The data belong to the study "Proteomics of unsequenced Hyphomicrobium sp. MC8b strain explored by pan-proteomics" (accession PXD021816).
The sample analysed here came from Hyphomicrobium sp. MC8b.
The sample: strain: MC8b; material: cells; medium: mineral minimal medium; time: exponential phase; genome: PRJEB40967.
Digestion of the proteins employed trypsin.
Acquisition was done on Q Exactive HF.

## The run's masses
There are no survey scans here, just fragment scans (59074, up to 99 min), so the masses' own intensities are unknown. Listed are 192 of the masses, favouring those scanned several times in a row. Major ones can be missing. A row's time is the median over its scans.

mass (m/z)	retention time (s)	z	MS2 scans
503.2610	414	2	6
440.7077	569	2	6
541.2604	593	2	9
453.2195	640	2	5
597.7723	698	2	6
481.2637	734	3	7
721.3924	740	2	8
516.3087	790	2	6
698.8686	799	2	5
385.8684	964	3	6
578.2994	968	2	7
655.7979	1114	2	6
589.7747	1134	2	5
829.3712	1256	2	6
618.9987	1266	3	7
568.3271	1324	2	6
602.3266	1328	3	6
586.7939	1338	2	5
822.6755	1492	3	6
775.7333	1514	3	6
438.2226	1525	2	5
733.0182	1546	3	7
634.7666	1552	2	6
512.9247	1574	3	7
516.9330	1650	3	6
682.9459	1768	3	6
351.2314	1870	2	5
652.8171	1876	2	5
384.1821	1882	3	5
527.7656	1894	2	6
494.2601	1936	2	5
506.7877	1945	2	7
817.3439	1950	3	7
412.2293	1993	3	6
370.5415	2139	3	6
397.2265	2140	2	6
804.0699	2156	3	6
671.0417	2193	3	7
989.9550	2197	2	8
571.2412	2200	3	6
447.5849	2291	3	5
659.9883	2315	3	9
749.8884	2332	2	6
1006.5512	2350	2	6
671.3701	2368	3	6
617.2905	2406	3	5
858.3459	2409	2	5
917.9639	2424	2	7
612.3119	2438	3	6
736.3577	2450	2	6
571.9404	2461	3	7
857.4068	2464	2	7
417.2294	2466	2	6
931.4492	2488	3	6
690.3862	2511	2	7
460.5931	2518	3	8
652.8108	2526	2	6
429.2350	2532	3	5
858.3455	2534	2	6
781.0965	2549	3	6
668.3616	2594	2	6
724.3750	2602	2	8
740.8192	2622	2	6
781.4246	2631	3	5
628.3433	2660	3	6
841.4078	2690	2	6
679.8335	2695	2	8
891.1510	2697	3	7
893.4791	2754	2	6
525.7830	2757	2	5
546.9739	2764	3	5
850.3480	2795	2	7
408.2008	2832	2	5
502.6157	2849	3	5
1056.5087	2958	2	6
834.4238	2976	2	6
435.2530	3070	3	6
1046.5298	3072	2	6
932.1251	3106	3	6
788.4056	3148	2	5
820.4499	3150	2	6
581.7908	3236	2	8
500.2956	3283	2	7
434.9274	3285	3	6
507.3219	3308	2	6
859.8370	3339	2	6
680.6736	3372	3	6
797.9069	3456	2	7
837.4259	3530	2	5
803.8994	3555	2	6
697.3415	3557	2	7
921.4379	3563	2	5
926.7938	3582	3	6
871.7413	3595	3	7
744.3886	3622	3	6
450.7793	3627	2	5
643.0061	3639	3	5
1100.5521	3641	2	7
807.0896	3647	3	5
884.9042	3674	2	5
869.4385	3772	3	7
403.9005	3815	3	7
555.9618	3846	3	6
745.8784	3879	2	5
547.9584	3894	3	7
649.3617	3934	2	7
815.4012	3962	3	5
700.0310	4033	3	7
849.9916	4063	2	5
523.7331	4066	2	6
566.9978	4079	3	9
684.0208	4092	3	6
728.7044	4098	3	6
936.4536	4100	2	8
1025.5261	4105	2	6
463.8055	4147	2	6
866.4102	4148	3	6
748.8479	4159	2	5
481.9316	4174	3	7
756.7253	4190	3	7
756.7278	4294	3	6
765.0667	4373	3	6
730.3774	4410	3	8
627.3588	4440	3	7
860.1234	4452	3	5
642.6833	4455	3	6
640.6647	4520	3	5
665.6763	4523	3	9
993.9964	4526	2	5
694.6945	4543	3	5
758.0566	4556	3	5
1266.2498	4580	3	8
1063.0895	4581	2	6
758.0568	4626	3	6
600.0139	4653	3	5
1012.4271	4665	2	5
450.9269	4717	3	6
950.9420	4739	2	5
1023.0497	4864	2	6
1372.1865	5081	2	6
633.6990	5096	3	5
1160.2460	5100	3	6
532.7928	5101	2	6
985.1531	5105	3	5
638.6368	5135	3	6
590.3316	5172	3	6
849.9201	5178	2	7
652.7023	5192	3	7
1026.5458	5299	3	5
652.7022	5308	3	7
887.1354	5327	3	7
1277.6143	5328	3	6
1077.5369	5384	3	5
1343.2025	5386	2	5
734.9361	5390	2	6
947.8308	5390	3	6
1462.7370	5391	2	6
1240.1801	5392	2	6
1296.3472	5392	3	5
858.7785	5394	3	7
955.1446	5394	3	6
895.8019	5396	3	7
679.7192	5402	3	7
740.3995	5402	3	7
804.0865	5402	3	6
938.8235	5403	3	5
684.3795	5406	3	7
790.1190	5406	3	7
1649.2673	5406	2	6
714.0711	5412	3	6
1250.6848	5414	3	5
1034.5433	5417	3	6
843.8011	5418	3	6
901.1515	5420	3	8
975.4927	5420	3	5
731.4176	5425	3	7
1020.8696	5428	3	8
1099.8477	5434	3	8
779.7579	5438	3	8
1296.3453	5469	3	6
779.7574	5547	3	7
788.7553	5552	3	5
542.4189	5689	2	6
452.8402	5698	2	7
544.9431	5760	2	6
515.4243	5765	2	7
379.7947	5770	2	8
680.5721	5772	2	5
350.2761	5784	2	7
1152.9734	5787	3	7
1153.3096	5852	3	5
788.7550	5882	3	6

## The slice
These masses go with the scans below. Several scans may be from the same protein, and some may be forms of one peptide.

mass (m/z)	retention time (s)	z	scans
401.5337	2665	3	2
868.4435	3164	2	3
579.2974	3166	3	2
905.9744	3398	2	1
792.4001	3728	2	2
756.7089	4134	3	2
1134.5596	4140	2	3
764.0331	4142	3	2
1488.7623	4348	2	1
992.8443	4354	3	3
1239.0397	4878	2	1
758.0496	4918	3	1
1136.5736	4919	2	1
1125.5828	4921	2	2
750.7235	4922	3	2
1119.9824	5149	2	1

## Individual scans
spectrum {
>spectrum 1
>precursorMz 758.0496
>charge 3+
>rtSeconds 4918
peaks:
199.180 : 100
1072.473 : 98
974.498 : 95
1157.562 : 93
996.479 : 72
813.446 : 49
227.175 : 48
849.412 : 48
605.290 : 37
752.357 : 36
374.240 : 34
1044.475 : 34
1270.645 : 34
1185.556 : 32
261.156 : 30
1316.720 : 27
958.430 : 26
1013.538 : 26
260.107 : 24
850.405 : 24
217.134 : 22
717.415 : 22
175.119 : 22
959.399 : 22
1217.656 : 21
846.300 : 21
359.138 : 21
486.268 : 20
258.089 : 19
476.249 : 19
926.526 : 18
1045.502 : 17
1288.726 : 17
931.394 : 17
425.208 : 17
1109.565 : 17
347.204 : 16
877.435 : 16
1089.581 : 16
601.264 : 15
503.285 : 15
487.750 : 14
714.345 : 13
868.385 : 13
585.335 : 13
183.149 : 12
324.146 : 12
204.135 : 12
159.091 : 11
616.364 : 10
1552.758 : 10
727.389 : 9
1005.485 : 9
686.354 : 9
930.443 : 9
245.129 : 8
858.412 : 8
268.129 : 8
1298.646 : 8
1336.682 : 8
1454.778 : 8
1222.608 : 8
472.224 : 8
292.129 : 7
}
Peak identities:
* 199.180 = a2
* 1072.473 = b9
* 974.498 = y9
* 1157.562 = a10
* 227.175 = b2
* 374.240 = y4
* 1044.475 = a9
* 1270.645 = a11
* 1185.556 = b10
* 261.156 = y3
* 958.430 = b8
* 717.415 = y7
* 359.138 = int. PC[Carbamidomethyl]T
* 486.268 = b4
* 877.435 = y8
* 601.264 = int. PC[Carbamidomethyl]TLE
* 503.285 = y5
* 487.750 = y9^2
* 714.345 = int. PC[Carbamidomethyl]TLEL
* 204.135 = y2
* 616.364 = y6
* 1552.758 = y14
* 1298.646 = b11
* 472.224 = int. IPC[Carbamidomethyl]T
Peptide: LIMQYASENIIPC[Carbamidomethyl]TLELGGK with a sodium ion in place of a proton (+21.982 Da) (unlocalised)
Estimated confidence: good, 90%
Next best: none

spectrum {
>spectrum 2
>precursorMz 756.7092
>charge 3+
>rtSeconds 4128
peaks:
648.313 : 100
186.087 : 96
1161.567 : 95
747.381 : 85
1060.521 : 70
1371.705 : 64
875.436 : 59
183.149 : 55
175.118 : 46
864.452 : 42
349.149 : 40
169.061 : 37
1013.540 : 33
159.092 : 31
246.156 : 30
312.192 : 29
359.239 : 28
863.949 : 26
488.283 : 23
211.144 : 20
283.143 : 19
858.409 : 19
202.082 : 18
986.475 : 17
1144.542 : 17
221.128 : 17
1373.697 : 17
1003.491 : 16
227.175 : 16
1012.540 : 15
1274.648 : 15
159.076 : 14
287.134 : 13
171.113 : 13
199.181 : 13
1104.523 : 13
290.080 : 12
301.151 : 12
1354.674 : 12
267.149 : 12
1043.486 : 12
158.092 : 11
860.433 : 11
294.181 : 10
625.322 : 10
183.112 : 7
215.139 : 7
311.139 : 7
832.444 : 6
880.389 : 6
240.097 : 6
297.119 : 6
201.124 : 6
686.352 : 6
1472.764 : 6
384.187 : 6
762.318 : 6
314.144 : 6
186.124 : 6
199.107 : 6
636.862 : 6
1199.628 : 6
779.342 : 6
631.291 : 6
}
Peak identities:
* 648.313 = y5
* 186.087 = b2
* 1161.567 = y10
* 747.381 = y6
* 1060.521 = y9
* 1371.705 = y12
* 875.436 = y7
* 183.149 = int. PI-28
* 175.118 = y1
* 349.149 = b3
* 169.061 = b2-17
* 246.156 = y2
* 312.192 = int. TPI
* 359.239 = y3
* 488.283 = y4
* 211.144 = int. PI
* 283.143 = int. YF-28
* 858.409 = y7-17
* 202.082 = int. SN
* 986.475 = y8-17
* 1144.542 = y10-17
* 1003.491 = y8
* 1274.648 = y11
* 159.076 = int. TG
* 287.134 = int. TGQ
* 171.113 = int. TP-28
* 290.080 = int. C[Carbamidomethyl]E
* 301.151 = int. SNV
* 1354.674 = y12-17
* 1043.486 = y9-17
* 158.092 = a2
* 294.181 = int. TPI-18
* 183.112 = int. VT-18
* 215.139 = int. IT
* 311.139 = int. YF
* 880.389 = b8-17
* 201.124 = int. VT
* 686.352 = y12^2
* 1472.764 = y13
* 314.144 = int. GQQ
* 199.107 = int. TP
* 779.342 = b7-17
* 631.291 = y5-17
Peptide: GQYFSNVTPITGQQVC[Carbamidomethyl]EIAR
Estimated confidence: firm, 99%
Next best: none

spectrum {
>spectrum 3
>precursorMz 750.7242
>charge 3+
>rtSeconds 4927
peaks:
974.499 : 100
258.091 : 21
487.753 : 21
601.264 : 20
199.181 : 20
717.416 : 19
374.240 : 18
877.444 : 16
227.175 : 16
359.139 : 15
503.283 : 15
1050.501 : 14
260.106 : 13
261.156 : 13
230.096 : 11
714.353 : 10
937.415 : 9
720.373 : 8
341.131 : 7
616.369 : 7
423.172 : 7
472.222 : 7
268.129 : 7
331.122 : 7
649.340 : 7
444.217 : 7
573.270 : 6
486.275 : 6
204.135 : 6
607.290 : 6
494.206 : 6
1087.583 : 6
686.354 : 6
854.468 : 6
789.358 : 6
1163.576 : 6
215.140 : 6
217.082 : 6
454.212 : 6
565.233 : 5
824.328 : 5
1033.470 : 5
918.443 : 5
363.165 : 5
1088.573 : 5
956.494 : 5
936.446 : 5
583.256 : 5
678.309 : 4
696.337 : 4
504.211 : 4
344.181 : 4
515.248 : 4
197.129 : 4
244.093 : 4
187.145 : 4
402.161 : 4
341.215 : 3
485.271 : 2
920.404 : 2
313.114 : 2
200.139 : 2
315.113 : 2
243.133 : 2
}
Compared with scan 1, this peptide measures about 21.98 Da lighter. Shared peaks include scan 1's y3, y4, y5, y6, y7, y8, y9 and y9^2. Moved by the same mass: that scan's b8 to 936.446, b9 to 1050.501, b10 to 1163.576.
Peak identities:
* 974.499 = y9
* 258.091 = int. PC[Carbamidomethyl]
* 487.753 = y9^2
* 601.264 = int. PC[Carbamidomethyl]TLE
* 199.181 = a2
* 717.416 = y7
* 374.240 = y4
* 877.444 = y8
* 227.175 = b2
* 359.139 = int. PC[Carbamidomethyl]T
* 503.283 = y5
* 1050.501 = b9
* 260.106 = int. MQ
* 261.156 = y3
* 230.096 = int. PC[Carbamidomethyl]-28
* 714.353 = int. PC[Carbamidomethyl]TLEL
* 720.373 = b6
* 341.131 = int. PC[Carbamidomethyl]T-18
* 616.369 = y6
* 423.172 = int. MQY
* 472.222 = int. IPC[Carbamidomethyl]T
* 331.122 = int. SEN
* 649.340 = b5
* 486.275 = b4
* 204.135 = y2
* 494.206 = int. MQYA
* 1087.583 = y10
* 1163.576 = b10
* 215.140 = int. TL
* 217.082 = int. SE
* 1033.470 = b9-17
* 918.443 = b8-18
* 363.165 = int. QYA
* 956.494 = y9-18
* 936.446 = b8
* 504.211 = int. C[Carbamidomethyl]TLE
* 344.181 = int. TLE
* 197.129 = int. TL-18
* 244.093 = int. EN
* 187.145 = int. TL-28
* 402.161 = int. ASEN
* 485.271 = y5-18
* 313.114 = int. SEN-18
* 243.133 = int. LE
Peptide: LIMQYASENIIPC[Carbamidomethyl]TLELGGK
Estimated confidence: firm, 99%
Next best: none

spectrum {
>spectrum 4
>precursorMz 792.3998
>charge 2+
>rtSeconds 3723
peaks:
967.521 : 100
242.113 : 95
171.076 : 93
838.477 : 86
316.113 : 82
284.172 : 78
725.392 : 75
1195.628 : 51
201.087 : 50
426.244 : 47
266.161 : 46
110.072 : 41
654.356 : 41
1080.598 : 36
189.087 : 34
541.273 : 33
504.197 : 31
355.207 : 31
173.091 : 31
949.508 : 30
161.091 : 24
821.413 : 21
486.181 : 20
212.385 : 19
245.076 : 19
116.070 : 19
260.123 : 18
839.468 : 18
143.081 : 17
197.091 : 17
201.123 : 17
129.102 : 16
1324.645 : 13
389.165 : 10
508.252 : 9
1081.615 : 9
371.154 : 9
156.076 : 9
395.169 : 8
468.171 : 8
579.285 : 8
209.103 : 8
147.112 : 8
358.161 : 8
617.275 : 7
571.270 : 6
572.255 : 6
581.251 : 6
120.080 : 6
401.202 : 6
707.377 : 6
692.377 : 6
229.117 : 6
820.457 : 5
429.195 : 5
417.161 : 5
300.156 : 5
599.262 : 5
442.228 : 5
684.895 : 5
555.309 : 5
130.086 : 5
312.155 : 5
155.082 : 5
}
Peak identities:
* 967.521 = y9
* 242.113 = b3-18
* 171.076 = b2-18
* 838.477 = y8
* 316.113 = int. AED
* 284.172 = y2
* 725.392 = y7
* 1195.628 = y11
* 201.087 = int. AE
* 426.244 = y4
* 266.161 = y2-18
* 110.072 = H immonium
* 654.356 = y6
* 1080.598 = y10
* 189.087 = b2
* 541.273 = y5
* 504.197 = b5
* 355.207 = y3
* 173.091 = int. TA
* 949.508 = y9-18
* 161.091 = a2
* 486.181 = b5-18
* 245.076 = int. ED
* 260.123 = b3
* 143.081 = int. AA
* 201.123 = int. DI-28
* 129.102 = y1-18
* 389.165 = b4
* 371.154 = b4-18
* 395.169 = int. DAAH
* 209.103 = int. AH
* 147.112 = y1
* 358.161 = int. EDI
* 617.275 = b6
* 707.377 = y7-18
* 229.117 = int. DI
* 429.195 = int. AEDI
* 417.161 = int. TAED
* 300.156 = int. ALD
* 599.262 = b6-18
* 130.086 = y1-17
* 155.082 = int. TA-18
Peptide: STAEDIELALDAAHK
Estimated confidence: firm, 99%
Next best: none

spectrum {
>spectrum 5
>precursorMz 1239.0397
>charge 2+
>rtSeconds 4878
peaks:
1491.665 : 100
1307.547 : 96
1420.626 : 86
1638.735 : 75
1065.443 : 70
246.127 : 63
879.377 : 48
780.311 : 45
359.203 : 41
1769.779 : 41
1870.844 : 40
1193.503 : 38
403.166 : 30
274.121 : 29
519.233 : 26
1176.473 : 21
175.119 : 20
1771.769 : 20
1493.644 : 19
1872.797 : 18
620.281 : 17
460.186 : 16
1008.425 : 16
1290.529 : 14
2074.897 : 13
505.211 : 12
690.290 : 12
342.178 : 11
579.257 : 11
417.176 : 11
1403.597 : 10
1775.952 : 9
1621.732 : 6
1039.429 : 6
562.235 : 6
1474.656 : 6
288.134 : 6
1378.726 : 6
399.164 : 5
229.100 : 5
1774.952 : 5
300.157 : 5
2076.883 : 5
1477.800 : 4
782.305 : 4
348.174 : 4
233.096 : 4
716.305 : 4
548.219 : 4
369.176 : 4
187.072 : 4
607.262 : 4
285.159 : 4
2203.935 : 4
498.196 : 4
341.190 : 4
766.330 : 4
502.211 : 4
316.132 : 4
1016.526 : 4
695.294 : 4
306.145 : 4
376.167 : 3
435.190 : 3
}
Peak identities:
* 1491.665 = y13
* 1307.547 = y11
* 1420.626 = y12
* 1638.735 = y14
* 1065.443 = y9
* 246.127 = a2
* 879.377 = y7
* 780.311 = y6
* 359.203 = y3
* 1769.779 = y15
* 1193.503 = y10
* 403.166 = b3
* 274.121 = b2
* 519.233 = y4
* 1176.473 = y10-17
* 175.119 = y1
* 620.281 = y5
* 460.186 = b4
* 1008.425 = y8
* 1290.529 = y11-17
* 2074.897 = y18
* 690.290 = b6-18
* 342.178 = y3-17
* 1403.597 = y12-17
* 1039.429 = b9-18
* 1474.656 = y13-17
* 288.134 = int. GFT-18
* 300.157 = int. LEG
* 233.096 = int. TM
* 187.072 = int. EG
* 2203.935 = y19
* 341.190 = y3-18
* 502.211 = y4-17
* 306.145 = int. GFT
* 435.190 = int. EGFT
Peptide: C[Carbamidomethyl]LEGFTMFALNQGEVC[Carbamidomethyl]TC[Carbamidomethyl]PSR
Estimated confidence: firm, 99%
Next best: none

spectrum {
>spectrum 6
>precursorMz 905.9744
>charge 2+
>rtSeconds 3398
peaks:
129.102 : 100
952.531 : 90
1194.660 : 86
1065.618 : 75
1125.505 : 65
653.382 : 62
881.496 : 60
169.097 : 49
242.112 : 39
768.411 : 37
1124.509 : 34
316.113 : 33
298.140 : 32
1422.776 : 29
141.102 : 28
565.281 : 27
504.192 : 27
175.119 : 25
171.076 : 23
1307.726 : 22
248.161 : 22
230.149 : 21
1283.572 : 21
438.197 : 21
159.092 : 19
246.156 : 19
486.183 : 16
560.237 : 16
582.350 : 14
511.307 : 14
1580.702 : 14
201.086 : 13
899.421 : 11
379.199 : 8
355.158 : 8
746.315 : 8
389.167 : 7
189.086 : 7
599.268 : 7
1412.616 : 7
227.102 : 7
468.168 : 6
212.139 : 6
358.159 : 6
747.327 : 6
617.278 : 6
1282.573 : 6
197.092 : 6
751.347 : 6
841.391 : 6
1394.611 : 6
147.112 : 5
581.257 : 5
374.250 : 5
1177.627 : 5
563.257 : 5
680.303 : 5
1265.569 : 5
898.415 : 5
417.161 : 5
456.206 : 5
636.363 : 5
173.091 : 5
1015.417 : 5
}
Compared with scan 4, the neutral mass is about 227.15 Da heavier. Shared peaks include scan 4's b2, b4, b5 and b6. Moved by the same mass: that scan's y3 to 582.350 (y5 here), y4 to 653.382 (y6 here), y5 to 768.411 (y7 here), y6 to 881.496 (y8 here), y7 to 952.531 (y9 here).
Peak identities:
* 952.531 = y9
* 1194.660 = y11
* 1065.618 = y10
* 653.382 = y6
* 881.496 = y8
* 242.112 = b3-18
* 768.411 = y7
* 316.113 = int. AED
* 1422.776 = y13
* 504.192 = b5
* 175.119 = y1
* 171.076 = b2-18
* 1307.726 = y12
* 246.156 = y2
* 486.183 = b5-18
* 582.350 = y5
* 511.307 = y4
* 201.086 = int. AE
* 746.315 = b7
* 389.167 = b4
* 189.086 = b2
* 599.268 = b6-18
* 358.159 = int. EDI
* 617.278 = b6
* 841.391 = b8-18
* 374.250 = y3
* 1177.627 = y11-17
* 417.161 = int. TAED
* 636.363 = y6-17
* 173.091 = int. TA
Peptide: STAEDIELALDAAHKAR
Estimated confidence: good, 90%
Next best: none

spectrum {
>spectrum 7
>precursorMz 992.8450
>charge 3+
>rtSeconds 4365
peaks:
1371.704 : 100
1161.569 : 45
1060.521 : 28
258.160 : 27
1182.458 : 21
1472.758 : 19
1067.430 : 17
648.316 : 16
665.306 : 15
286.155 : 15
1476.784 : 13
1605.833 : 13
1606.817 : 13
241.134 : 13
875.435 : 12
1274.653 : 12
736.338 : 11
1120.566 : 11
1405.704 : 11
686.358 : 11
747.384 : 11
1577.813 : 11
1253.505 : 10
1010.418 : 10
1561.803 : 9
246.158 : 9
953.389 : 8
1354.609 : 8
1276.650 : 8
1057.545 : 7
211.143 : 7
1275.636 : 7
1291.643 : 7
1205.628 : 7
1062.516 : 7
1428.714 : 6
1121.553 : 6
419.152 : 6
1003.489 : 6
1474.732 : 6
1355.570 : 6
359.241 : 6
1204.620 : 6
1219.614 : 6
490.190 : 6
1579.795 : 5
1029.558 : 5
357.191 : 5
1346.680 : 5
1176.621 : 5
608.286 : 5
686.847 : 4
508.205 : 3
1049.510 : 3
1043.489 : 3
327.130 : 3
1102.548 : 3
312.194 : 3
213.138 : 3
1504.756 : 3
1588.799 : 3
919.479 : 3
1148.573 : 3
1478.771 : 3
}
Relative to scan 2, this peptide measures about 708.41 Da heavier. The peaks in common include that scan's y7, y8, y9, y10, y11, y12, y12^2 and y13. Shifted by that mass: that scan's b3 to 1057.545 (b9 here).
Peak identities:
* 1371.704 = y12
* 1161.569 = y10
* 1060.521 = y9
* 258.160 = a2
* 1472.758 = y13
* 648.316 = y5
* 286.155 = b2
* 1476.784 = a13
* 1605.833 = b14
* 875.435 = y7
* 1274.653 = y11
* 1405.704 = b12
* 686.358 = y12^2
* 747.384 = y6
* 1577.813 = a14
* 246.158 = y2
* 1057.545 = b9
* 211.143 = int. PI
* 1291.643 = b11
* 1205.628 = b10 M+1
* 1003.489 = y8
* 359.241 = y3
* 1204.620 = b10
* 1029.558 = a9
* 357.191 = b3
* 1043.489 = y9-17
* 312.194 = int. TPI
* 1504.756 = b13
* 1588.799 = b14-17
Peptide: WVAPVRGQYFSNVTPITGQQVC[Carbamidomethyl]EIAR
Estimated confidence: firm, 99%
Next best: none

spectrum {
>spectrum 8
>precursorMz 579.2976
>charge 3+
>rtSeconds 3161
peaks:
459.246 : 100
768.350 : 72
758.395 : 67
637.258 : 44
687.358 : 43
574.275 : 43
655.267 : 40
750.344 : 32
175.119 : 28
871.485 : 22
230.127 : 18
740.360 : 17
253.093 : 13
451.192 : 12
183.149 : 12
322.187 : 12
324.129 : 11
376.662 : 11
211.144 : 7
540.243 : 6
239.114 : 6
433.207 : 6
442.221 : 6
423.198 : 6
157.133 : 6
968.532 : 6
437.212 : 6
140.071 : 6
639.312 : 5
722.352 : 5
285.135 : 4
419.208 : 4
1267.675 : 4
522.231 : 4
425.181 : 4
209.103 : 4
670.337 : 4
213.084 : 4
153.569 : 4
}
Peak identities:
* 459.246 = y3
* 768.350 = b7
* 758.395 = y6
* 637.258 = b6-18
* 687.358 = y5
* 574.275 = y4
* 655.267 = b6
* 750.344 = b7-18
* 175.119 = y1
* 871.485 = y7
* 230.127 = y3^2
* 740.360 = a7
* 253.093 = int. DH
* 451.192 = b4-18
* 183.149 = int. LP-28
* 322.187 = y2
* 324.129 = int. HAD
* 211.144 = int. LP
* 540.243 = b5
* 239.114 = int. TH
* 433.207 = b8^2
* 442.221 = y3-17
* 968.532 = y8
* 437.212 = int. HADL
* 285.135 = int. HF
* 1267.675 = y11
* 522.231 = b5-18
* 425.181 = int. THAD
* 209.103 = int. HA
* 670.337 = y5-17
* 213.084 = b2-18
Peptide: ETTHADLPLAIDHFR
Estimated confidence: firm, 99%
Next best: none

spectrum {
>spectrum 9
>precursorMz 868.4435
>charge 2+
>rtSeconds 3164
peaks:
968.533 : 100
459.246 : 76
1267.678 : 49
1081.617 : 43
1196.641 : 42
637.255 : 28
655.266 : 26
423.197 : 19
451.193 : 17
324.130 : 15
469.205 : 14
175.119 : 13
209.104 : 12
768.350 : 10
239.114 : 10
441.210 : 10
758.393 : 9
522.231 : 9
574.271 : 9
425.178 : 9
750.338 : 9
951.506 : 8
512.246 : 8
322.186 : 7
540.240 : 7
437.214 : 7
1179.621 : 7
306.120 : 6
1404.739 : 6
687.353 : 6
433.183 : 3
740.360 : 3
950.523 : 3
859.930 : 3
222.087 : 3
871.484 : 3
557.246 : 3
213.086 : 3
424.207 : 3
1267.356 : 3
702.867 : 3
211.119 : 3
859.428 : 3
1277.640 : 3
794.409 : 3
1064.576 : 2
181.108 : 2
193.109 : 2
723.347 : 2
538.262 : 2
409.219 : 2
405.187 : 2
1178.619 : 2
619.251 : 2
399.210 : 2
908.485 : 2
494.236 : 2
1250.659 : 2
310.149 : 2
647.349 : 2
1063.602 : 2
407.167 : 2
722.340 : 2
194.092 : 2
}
Same neutral mass as scan 8, at another charge and at about the same time. Recurring here: that scan's y2, y3, y4, y5, y6, y7, y8 and y11.
Peak identities:
* 968.533 = y8
* 459.246 = y3
* 1267.678 = y11
* 1081.617 = y9
* 1196.641 = y10
* 637.255 = b6-18
* 655.266 = b6
* 451.193 = b4-18
* 324.130 = int. HAD
* 469.205 = b4
* 175.119 = y1
* 209.104 = int. HA
* 768.350 = b7
* 239.114 = int. TH
* 441.210 = a4
* 758.393 = y6
* 522.231 = b5-18
* 574.271 = y4
* 425.178 = int. THAD
* 750.338 = b7-18
* 951.506 = y8-17
* 512.246 = a5
* 322.186 = y2
* 540.240 = b5
* 437.214 = int. HADL
* 1179.621 = y10-17
* 1404.739 = y12
* 687.353 = y5
* 740.360 = a7
* 950.523 = y8-18
* 859.930 = precursor-17^2
* 871.484 = y7
* 557.246 = y4-17
* 213.086 = b2-18
* 424.207 = b8-18^2
* 702.867 = y12^2
* 211.119 = int. TH-28
* 859.428 = precursor-18^2
* 1277.640 = b12
* 1064.576 = y9-17
* 181.108 = int. HA-28
* 1178.619 = y10-18
* 1250.659 = y11-17
* 310.149 = int. THA
* 647.349 = int. PLAIDH
* 1063.602 = y9-18
Peptide: ETTHADLPLAIDHFR
Estimated confidence: firm, 99%
Next best: none

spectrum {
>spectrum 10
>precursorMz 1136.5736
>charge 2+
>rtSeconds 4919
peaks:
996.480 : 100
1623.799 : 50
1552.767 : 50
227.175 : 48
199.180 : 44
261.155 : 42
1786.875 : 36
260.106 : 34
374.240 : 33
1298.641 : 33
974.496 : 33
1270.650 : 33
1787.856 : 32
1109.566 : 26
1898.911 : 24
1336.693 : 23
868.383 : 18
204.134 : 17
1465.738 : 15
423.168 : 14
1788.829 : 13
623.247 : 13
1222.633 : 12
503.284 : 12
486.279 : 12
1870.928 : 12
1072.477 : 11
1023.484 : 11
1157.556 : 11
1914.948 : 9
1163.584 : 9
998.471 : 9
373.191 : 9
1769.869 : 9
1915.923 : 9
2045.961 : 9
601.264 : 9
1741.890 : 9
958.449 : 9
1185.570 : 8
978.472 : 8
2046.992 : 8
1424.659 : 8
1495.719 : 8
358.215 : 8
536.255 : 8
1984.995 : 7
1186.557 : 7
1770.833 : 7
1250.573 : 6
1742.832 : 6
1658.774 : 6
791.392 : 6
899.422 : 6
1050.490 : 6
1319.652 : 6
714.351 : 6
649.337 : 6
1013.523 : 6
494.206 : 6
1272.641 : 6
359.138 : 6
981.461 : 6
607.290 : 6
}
Same neutral mass and time as scan 1, whose b10, b11, y2, y3, y4, y5, y9 and y14 are here too. So this is probably the same peptide, although on its own this scan gives no match.
Peak identities: nothing assigned
Peptide: not identified

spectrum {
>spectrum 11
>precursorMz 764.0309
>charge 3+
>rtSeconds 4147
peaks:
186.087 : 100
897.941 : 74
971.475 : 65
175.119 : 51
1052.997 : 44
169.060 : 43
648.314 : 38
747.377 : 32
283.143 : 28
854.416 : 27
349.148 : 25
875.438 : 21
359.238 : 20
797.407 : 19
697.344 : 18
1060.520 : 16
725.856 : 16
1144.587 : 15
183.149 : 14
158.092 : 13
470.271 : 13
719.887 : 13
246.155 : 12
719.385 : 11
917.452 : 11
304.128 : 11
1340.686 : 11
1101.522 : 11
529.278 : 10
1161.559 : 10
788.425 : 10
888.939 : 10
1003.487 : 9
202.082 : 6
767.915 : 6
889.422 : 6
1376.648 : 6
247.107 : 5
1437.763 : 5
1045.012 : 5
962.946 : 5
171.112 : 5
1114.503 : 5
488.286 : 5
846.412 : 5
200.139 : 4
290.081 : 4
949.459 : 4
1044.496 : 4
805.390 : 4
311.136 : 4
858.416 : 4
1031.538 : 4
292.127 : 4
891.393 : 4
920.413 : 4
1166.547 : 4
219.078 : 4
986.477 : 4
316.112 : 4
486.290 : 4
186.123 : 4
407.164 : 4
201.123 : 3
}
Peak identities: nothing assigned
Peptide: unknown

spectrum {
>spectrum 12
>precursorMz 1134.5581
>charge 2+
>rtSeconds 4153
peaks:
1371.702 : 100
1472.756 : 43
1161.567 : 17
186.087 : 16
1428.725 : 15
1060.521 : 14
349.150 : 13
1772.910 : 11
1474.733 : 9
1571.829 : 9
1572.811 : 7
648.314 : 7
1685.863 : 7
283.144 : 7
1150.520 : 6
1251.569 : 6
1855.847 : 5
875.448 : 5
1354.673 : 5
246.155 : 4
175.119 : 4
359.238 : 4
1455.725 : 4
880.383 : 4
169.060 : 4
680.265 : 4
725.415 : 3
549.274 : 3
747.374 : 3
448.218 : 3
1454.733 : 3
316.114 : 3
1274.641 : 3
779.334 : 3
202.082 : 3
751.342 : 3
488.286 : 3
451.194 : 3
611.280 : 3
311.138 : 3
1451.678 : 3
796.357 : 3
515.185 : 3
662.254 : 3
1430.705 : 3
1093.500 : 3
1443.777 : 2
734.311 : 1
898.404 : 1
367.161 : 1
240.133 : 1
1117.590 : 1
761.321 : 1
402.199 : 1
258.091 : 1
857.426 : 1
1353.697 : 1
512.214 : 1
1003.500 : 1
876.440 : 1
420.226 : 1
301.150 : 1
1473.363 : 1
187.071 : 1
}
Same neutral mass as scan 2, in a different charge state and at about the same time. Recurring here: that scan's y6, y7, y8, y9, y10, y11, y12 and y13.
Peak identities:
* 1371.702 = y12
* 1472.756 = y13
* 1161.567 = y10
* 186.087 = b2
* 1060.521 = y9
* 349.150 = b3
* 1772.910 = y16
* 1571.829 = y14
* 648.314 = y5
* 1685.863 = y15
* 283.144 = int. YF-28
* 875.448 = y7
* 1354.673 = y12-17
* 246.155 = y2
* 175.119 = y1
* 359.238 = y3
* 1455.725 = y13-17
* 880.383 = b8-17
* 169.060 = b2-17
* 680.265 = b6-17
* 747.374 = y6
* 448.218 = int. FSNV
* 1454.733 = y13-18
* 1274.641 = y11
* 779.334 = b7-17
* 202.082 = int. SN
* 488.286 = y4
* 311.138 = int. YF
* 796.357 = b7
* 402.199 = int. SNVT
* 857.426 = y7-18
* 1353.697 = y12-18
* 512.214 = int. YFSN
* 1003.500 = y8
* 301.150 = int. SNV
Peptide: GQYFSNVTPITGQQVC[Carbamidomethyl]EIAR
Estimated confidence: firm, 99%
Next best: none

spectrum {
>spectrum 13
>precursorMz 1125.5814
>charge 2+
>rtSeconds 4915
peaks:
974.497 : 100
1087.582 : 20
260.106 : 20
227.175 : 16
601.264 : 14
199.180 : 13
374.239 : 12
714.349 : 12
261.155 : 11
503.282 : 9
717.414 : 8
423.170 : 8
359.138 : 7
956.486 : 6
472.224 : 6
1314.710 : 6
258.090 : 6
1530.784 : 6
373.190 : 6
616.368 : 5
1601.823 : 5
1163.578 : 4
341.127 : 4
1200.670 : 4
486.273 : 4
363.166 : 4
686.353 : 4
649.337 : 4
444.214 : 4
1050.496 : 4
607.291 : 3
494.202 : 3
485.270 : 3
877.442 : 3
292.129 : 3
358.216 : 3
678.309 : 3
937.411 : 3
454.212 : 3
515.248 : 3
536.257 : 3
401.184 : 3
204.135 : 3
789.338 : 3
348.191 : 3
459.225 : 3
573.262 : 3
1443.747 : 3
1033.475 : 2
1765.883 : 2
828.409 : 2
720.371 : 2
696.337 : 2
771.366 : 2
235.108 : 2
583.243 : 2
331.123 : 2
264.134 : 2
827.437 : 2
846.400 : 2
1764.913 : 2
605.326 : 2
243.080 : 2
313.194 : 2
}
Same neutral mass as scan 3, in a different charge state and at about the same time. The peaks in common include that scan's y3, y4, y5, y6, y7, y8, y9 and y10.
Peak identities:
* 974.497 = y9
* 1087.582 = y10
* 260.106 = int. MQ
* 227.175 = b2
* 601.264 = int. PC[Carbamidomethyl]TLE
* 199.180 = a2
* 374.239 = y4
* 714.349 = int. PC[Carbamidomethyl]TLEL
* 261.155 = y3
* 503.282 = y5
* 717.414 = y7
* 423.170 = int. MQY
* 359.138 = int. PC[Carbamidomethyl]T
* 956.486 = y9-18
* 472.224 = int. IPC[Carbamidomethyl]T
* 1314.710 = y12
* 258.090 = int. PC[Carbamidomethyl]
* 1530.784 = y14
* 373.190 = int. IMQ
* 616.368 = y6
* 1601.823 = y15
* 1163.578 = b10
* 341.127 = int. PC[Carbamidomethyl]T-18
* 1200.670 = y11
* 486.273 = b4
* 363.166 = int. QYA
* 649.337 = b5
* 1050.496 = b9
* 485.270 = y5-18
* 877.442 = y8
* 292.129 = int. QY
* 358.216 = b3
* 536.257 = int. IMQY
* 204.135 = y2
* 1443.747 = y13
* 1033.475 = b9-17
* 720.371 = b6
* 235.108 = int. YA
* 331.123 = int. SEN
* 264.134 = int. QY-28
Peptide: LIMQYASENIIPC[Carbamidomethyl]TLELGGK
Estimated confidence: firm, 99%
Next best: none

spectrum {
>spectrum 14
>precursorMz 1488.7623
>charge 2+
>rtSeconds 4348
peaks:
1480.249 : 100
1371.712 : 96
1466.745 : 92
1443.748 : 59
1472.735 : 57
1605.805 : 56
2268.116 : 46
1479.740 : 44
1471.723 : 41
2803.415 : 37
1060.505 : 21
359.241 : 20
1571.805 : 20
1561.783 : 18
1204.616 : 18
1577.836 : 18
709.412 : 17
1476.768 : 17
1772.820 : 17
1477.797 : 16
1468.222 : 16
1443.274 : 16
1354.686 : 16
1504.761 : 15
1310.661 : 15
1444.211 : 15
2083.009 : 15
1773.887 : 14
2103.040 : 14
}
Same neutral mass as scan 7, at another charge and at about the same time. The peaks in common include scan 7's b10, b13, b14, y3, y9, y12 and y13.
Peak identities:
* 1480.249 = precursor-17^2
* 1371.712 = y12
* 1472.735 = y13
* 1605.805 = b14
* 2268.116 = y20
* 1479.740 = precursor-18^2
* 1060.505 = y9
* 359.241 = y3
* 1571.805 = y14
* 1204.616 = b10
* 709.412 = b6
* 1476.768 = a13
* 1354.686 = y12-17
* 1504.761 = b13
* 1310.661 = y23^2
* 2083.009 = y18
Peptide: WVAPVRGQYFSNVTPITGQQVC[Carbamidomethyl]EIAR
Estimated confidence: good, 90%
Next best: none

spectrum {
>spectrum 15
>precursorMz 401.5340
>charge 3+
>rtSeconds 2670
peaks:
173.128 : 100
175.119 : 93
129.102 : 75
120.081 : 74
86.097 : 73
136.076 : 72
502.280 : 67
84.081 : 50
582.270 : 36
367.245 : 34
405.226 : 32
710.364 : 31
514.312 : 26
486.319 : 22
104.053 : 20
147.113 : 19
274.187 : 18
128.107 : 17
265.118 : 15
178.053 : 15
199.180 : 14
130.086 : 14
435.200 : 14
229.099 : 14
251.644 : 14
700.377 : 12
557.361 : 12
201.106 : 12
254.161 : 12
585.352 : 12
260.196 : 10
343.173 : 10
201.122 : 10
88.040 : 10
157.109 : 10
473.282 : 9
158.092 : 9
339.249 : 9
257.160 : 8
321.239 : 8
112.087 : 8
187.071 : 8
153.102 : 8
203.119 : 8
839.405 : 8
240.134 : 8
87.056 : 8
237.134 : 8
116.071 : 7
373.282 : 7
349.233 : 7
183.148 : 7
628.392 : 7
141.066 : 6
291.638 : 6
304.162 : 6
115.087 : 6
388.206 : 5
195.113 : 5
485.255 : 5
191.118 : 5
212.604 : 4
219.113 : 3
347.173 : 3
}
Peak identities:
* 173.128 = a2
* 175.119 = y1
* 120.081 = F immonium
* 86.097 = L/I immonium
* 136.076 = Y immonium
* 84.081 = K-17 immonium
* 582.270 = y4
* 710.364 = y5
* 104.053 = M immonium
* 435.200 = y3
* 201.122 = b2
* 157.109 = y1-18
* 158.092 = y1-17
* 112.087 = R-17 immonium
* 839.405 = y6
* 291.638 = y4^2
* 304.162 = y2
* 347.173 = y5-17^2
Peptide: SIYEKFMER
Estimated confidence: firm, 99%
Next best: none

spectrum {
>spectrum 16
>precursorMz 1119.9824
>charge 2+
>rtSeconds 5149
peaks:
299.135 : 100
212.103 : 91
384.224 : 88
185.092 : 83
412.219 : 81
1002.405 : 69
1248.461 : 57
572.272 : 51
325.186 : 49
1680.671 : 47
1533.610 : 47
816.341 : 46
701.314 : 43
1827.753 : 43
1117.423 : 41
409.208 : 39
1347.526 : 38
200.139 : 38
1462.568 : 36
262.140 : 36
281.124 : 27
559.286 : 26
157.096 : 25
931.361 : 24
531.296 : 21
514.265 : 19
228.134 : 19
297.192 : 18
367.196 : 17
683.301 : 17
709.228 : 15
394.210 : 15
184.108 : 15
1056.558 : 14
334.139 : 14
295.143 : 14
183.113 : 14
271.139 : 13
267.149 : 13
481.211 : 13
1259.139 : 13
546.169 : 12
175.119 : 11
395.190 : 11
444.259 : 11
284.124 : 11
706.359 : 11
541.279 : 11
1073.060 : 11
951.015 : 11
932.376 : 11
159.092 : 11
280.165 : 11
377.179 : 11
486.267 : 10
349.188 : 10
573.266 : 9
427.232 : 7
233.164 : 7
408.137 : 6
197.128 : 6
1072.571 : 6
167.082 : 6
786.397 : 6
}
Peak identities:
* 299.135 = b3
* 212.103 = int. PN
* 384.224 = a4
* 185.092 = b2
* 412.219 = b4
* 1002.405 = y8
* 1248.461 = y10
* 572.272 = y4
* 325.186 = int. PNI
* 1680.671 = y14
* 1533.610 = y13
* 816.341 = y6
* 701.314 = y5
* 1827.753 = y15
* 1117.423 = y9
* 409.208 = y3
* 200.139 = int. NI-28
* 1462.568 = y12
* 262.140 = y2
* 281.124 = b3-18
* 559.286 = b5
* 157.096 = a2
* 931.361 = y7
* 531.296 = a5
* 228.134 = int. NI
* 683.301 = y5-18
* 394.210 = b4-18
* 184.108 = int. PN-28
* 334.139 = int. FAD
* 295.143 = int. FF
* 271.139 = a3
* 267.149 = int. FF-28
* 481.211 = int. FFAD
* 395.190 = b4-17
* 706.359 = b6
* 541.279 = b5-18
* 408.137 = int. DEY
* 167.082 = b2-18
Peptide: SPNIFFADVMDADDEYFDK
Estimated confidence: firm, 99%
Next best: none

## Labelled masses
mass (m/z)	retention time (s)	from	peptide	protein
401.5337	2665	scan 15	SIYEKFMER	Aldehyde dehydrogenase (A0A1I7MV16)
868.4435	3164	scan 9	ETTHADLPLAIDHFR	Aldehyde dehydrogenase (A0A1I7MV16)
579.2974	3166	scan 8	ETTHADLPLAIDHFR	Aldehyde dehydrogenase (A0A1I7MV16)
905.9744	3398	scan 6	STAEDIELALDAAHKAR	Aldehyde dehydrogenase (A0A1I7MV16)
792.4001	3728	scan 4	STAEDIELALDAAHK	Aldehyde dehydrogenase (A0A1I7MV16)
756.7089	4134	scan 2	GQYFSNVTPITGQQVC[Carbamidomethyl]EIAR	Aldehyde dehydrogenase (A0A1I7MV16)
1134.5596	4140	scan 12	GQYFSNVTPITGQQVC[Carbamidomethyl]EIAR	Aldehyde dehydrogenase (A0A1I7MV16)
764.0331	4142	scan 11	unlabelled	-
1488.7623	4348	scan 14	WVAPVRGQYFSNVTPITGQQVC[Carbamidomethyl]EIAR	Aldehyde dehydrogenase (A0A1I7MV16)
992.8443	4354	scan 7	WVAPVRGQYFSNVTPITGQQVC[Carbamidomethyl]EIAR	Aldehyde dehydrogenase (A0A1I7MV16)
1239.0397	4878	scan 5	C[Carbamidomethyl]LEGFTMFALNQGEVC[Carbamidomethyl]TC[Carbamidomethyl]PSR	Aldehyde dehydrogenase (A0A1I7MV16)
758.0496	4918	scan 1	LIMQYASENIIPC[Carbamidomethyl]TLELGGK + a sodium ion in place of a proton (+21.982 Da) (site open)	Aldehyde dehydrogenase (A0A1I7MV16)
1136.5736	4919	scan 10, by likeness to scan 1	LIMQYASENIIPC[Carbamidomethyl]TLELGGK, carrying a sodium ion in place of a proton (+21.982 Da) at an undetermined site	Aldehyde dehydrogenase (A0A1I7MV16)
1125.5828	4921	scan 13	LIMQYASENIIPC[Carbamidomethyl]TLELGGK	Aldehyde dehydrogenase (A0A1I7MV16)
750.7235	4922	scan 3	LIMQYASENIIPC[Carbamidomethyl]TLELGGK	Aldehyde dehydrogenase (A0A1I7MV16)
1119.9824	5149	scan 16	SPNIFFADVMDADDEYFDK	Aldehyde dehydrogenase (A0A1I7MV16)

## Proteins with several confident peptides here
- Scans 1, 2, 3, 4, 5, 6, 7, 8, 9, 12, 13, 14, 15 and 16: 9 peptides of Aldehyde dehydrogenase (SAMN04488557_0394, A0A1I7MV16, Hyphomicrobium facile). These scans cover residues 27-69, 112-126, 247-306 and 312-320 of its 506 residues.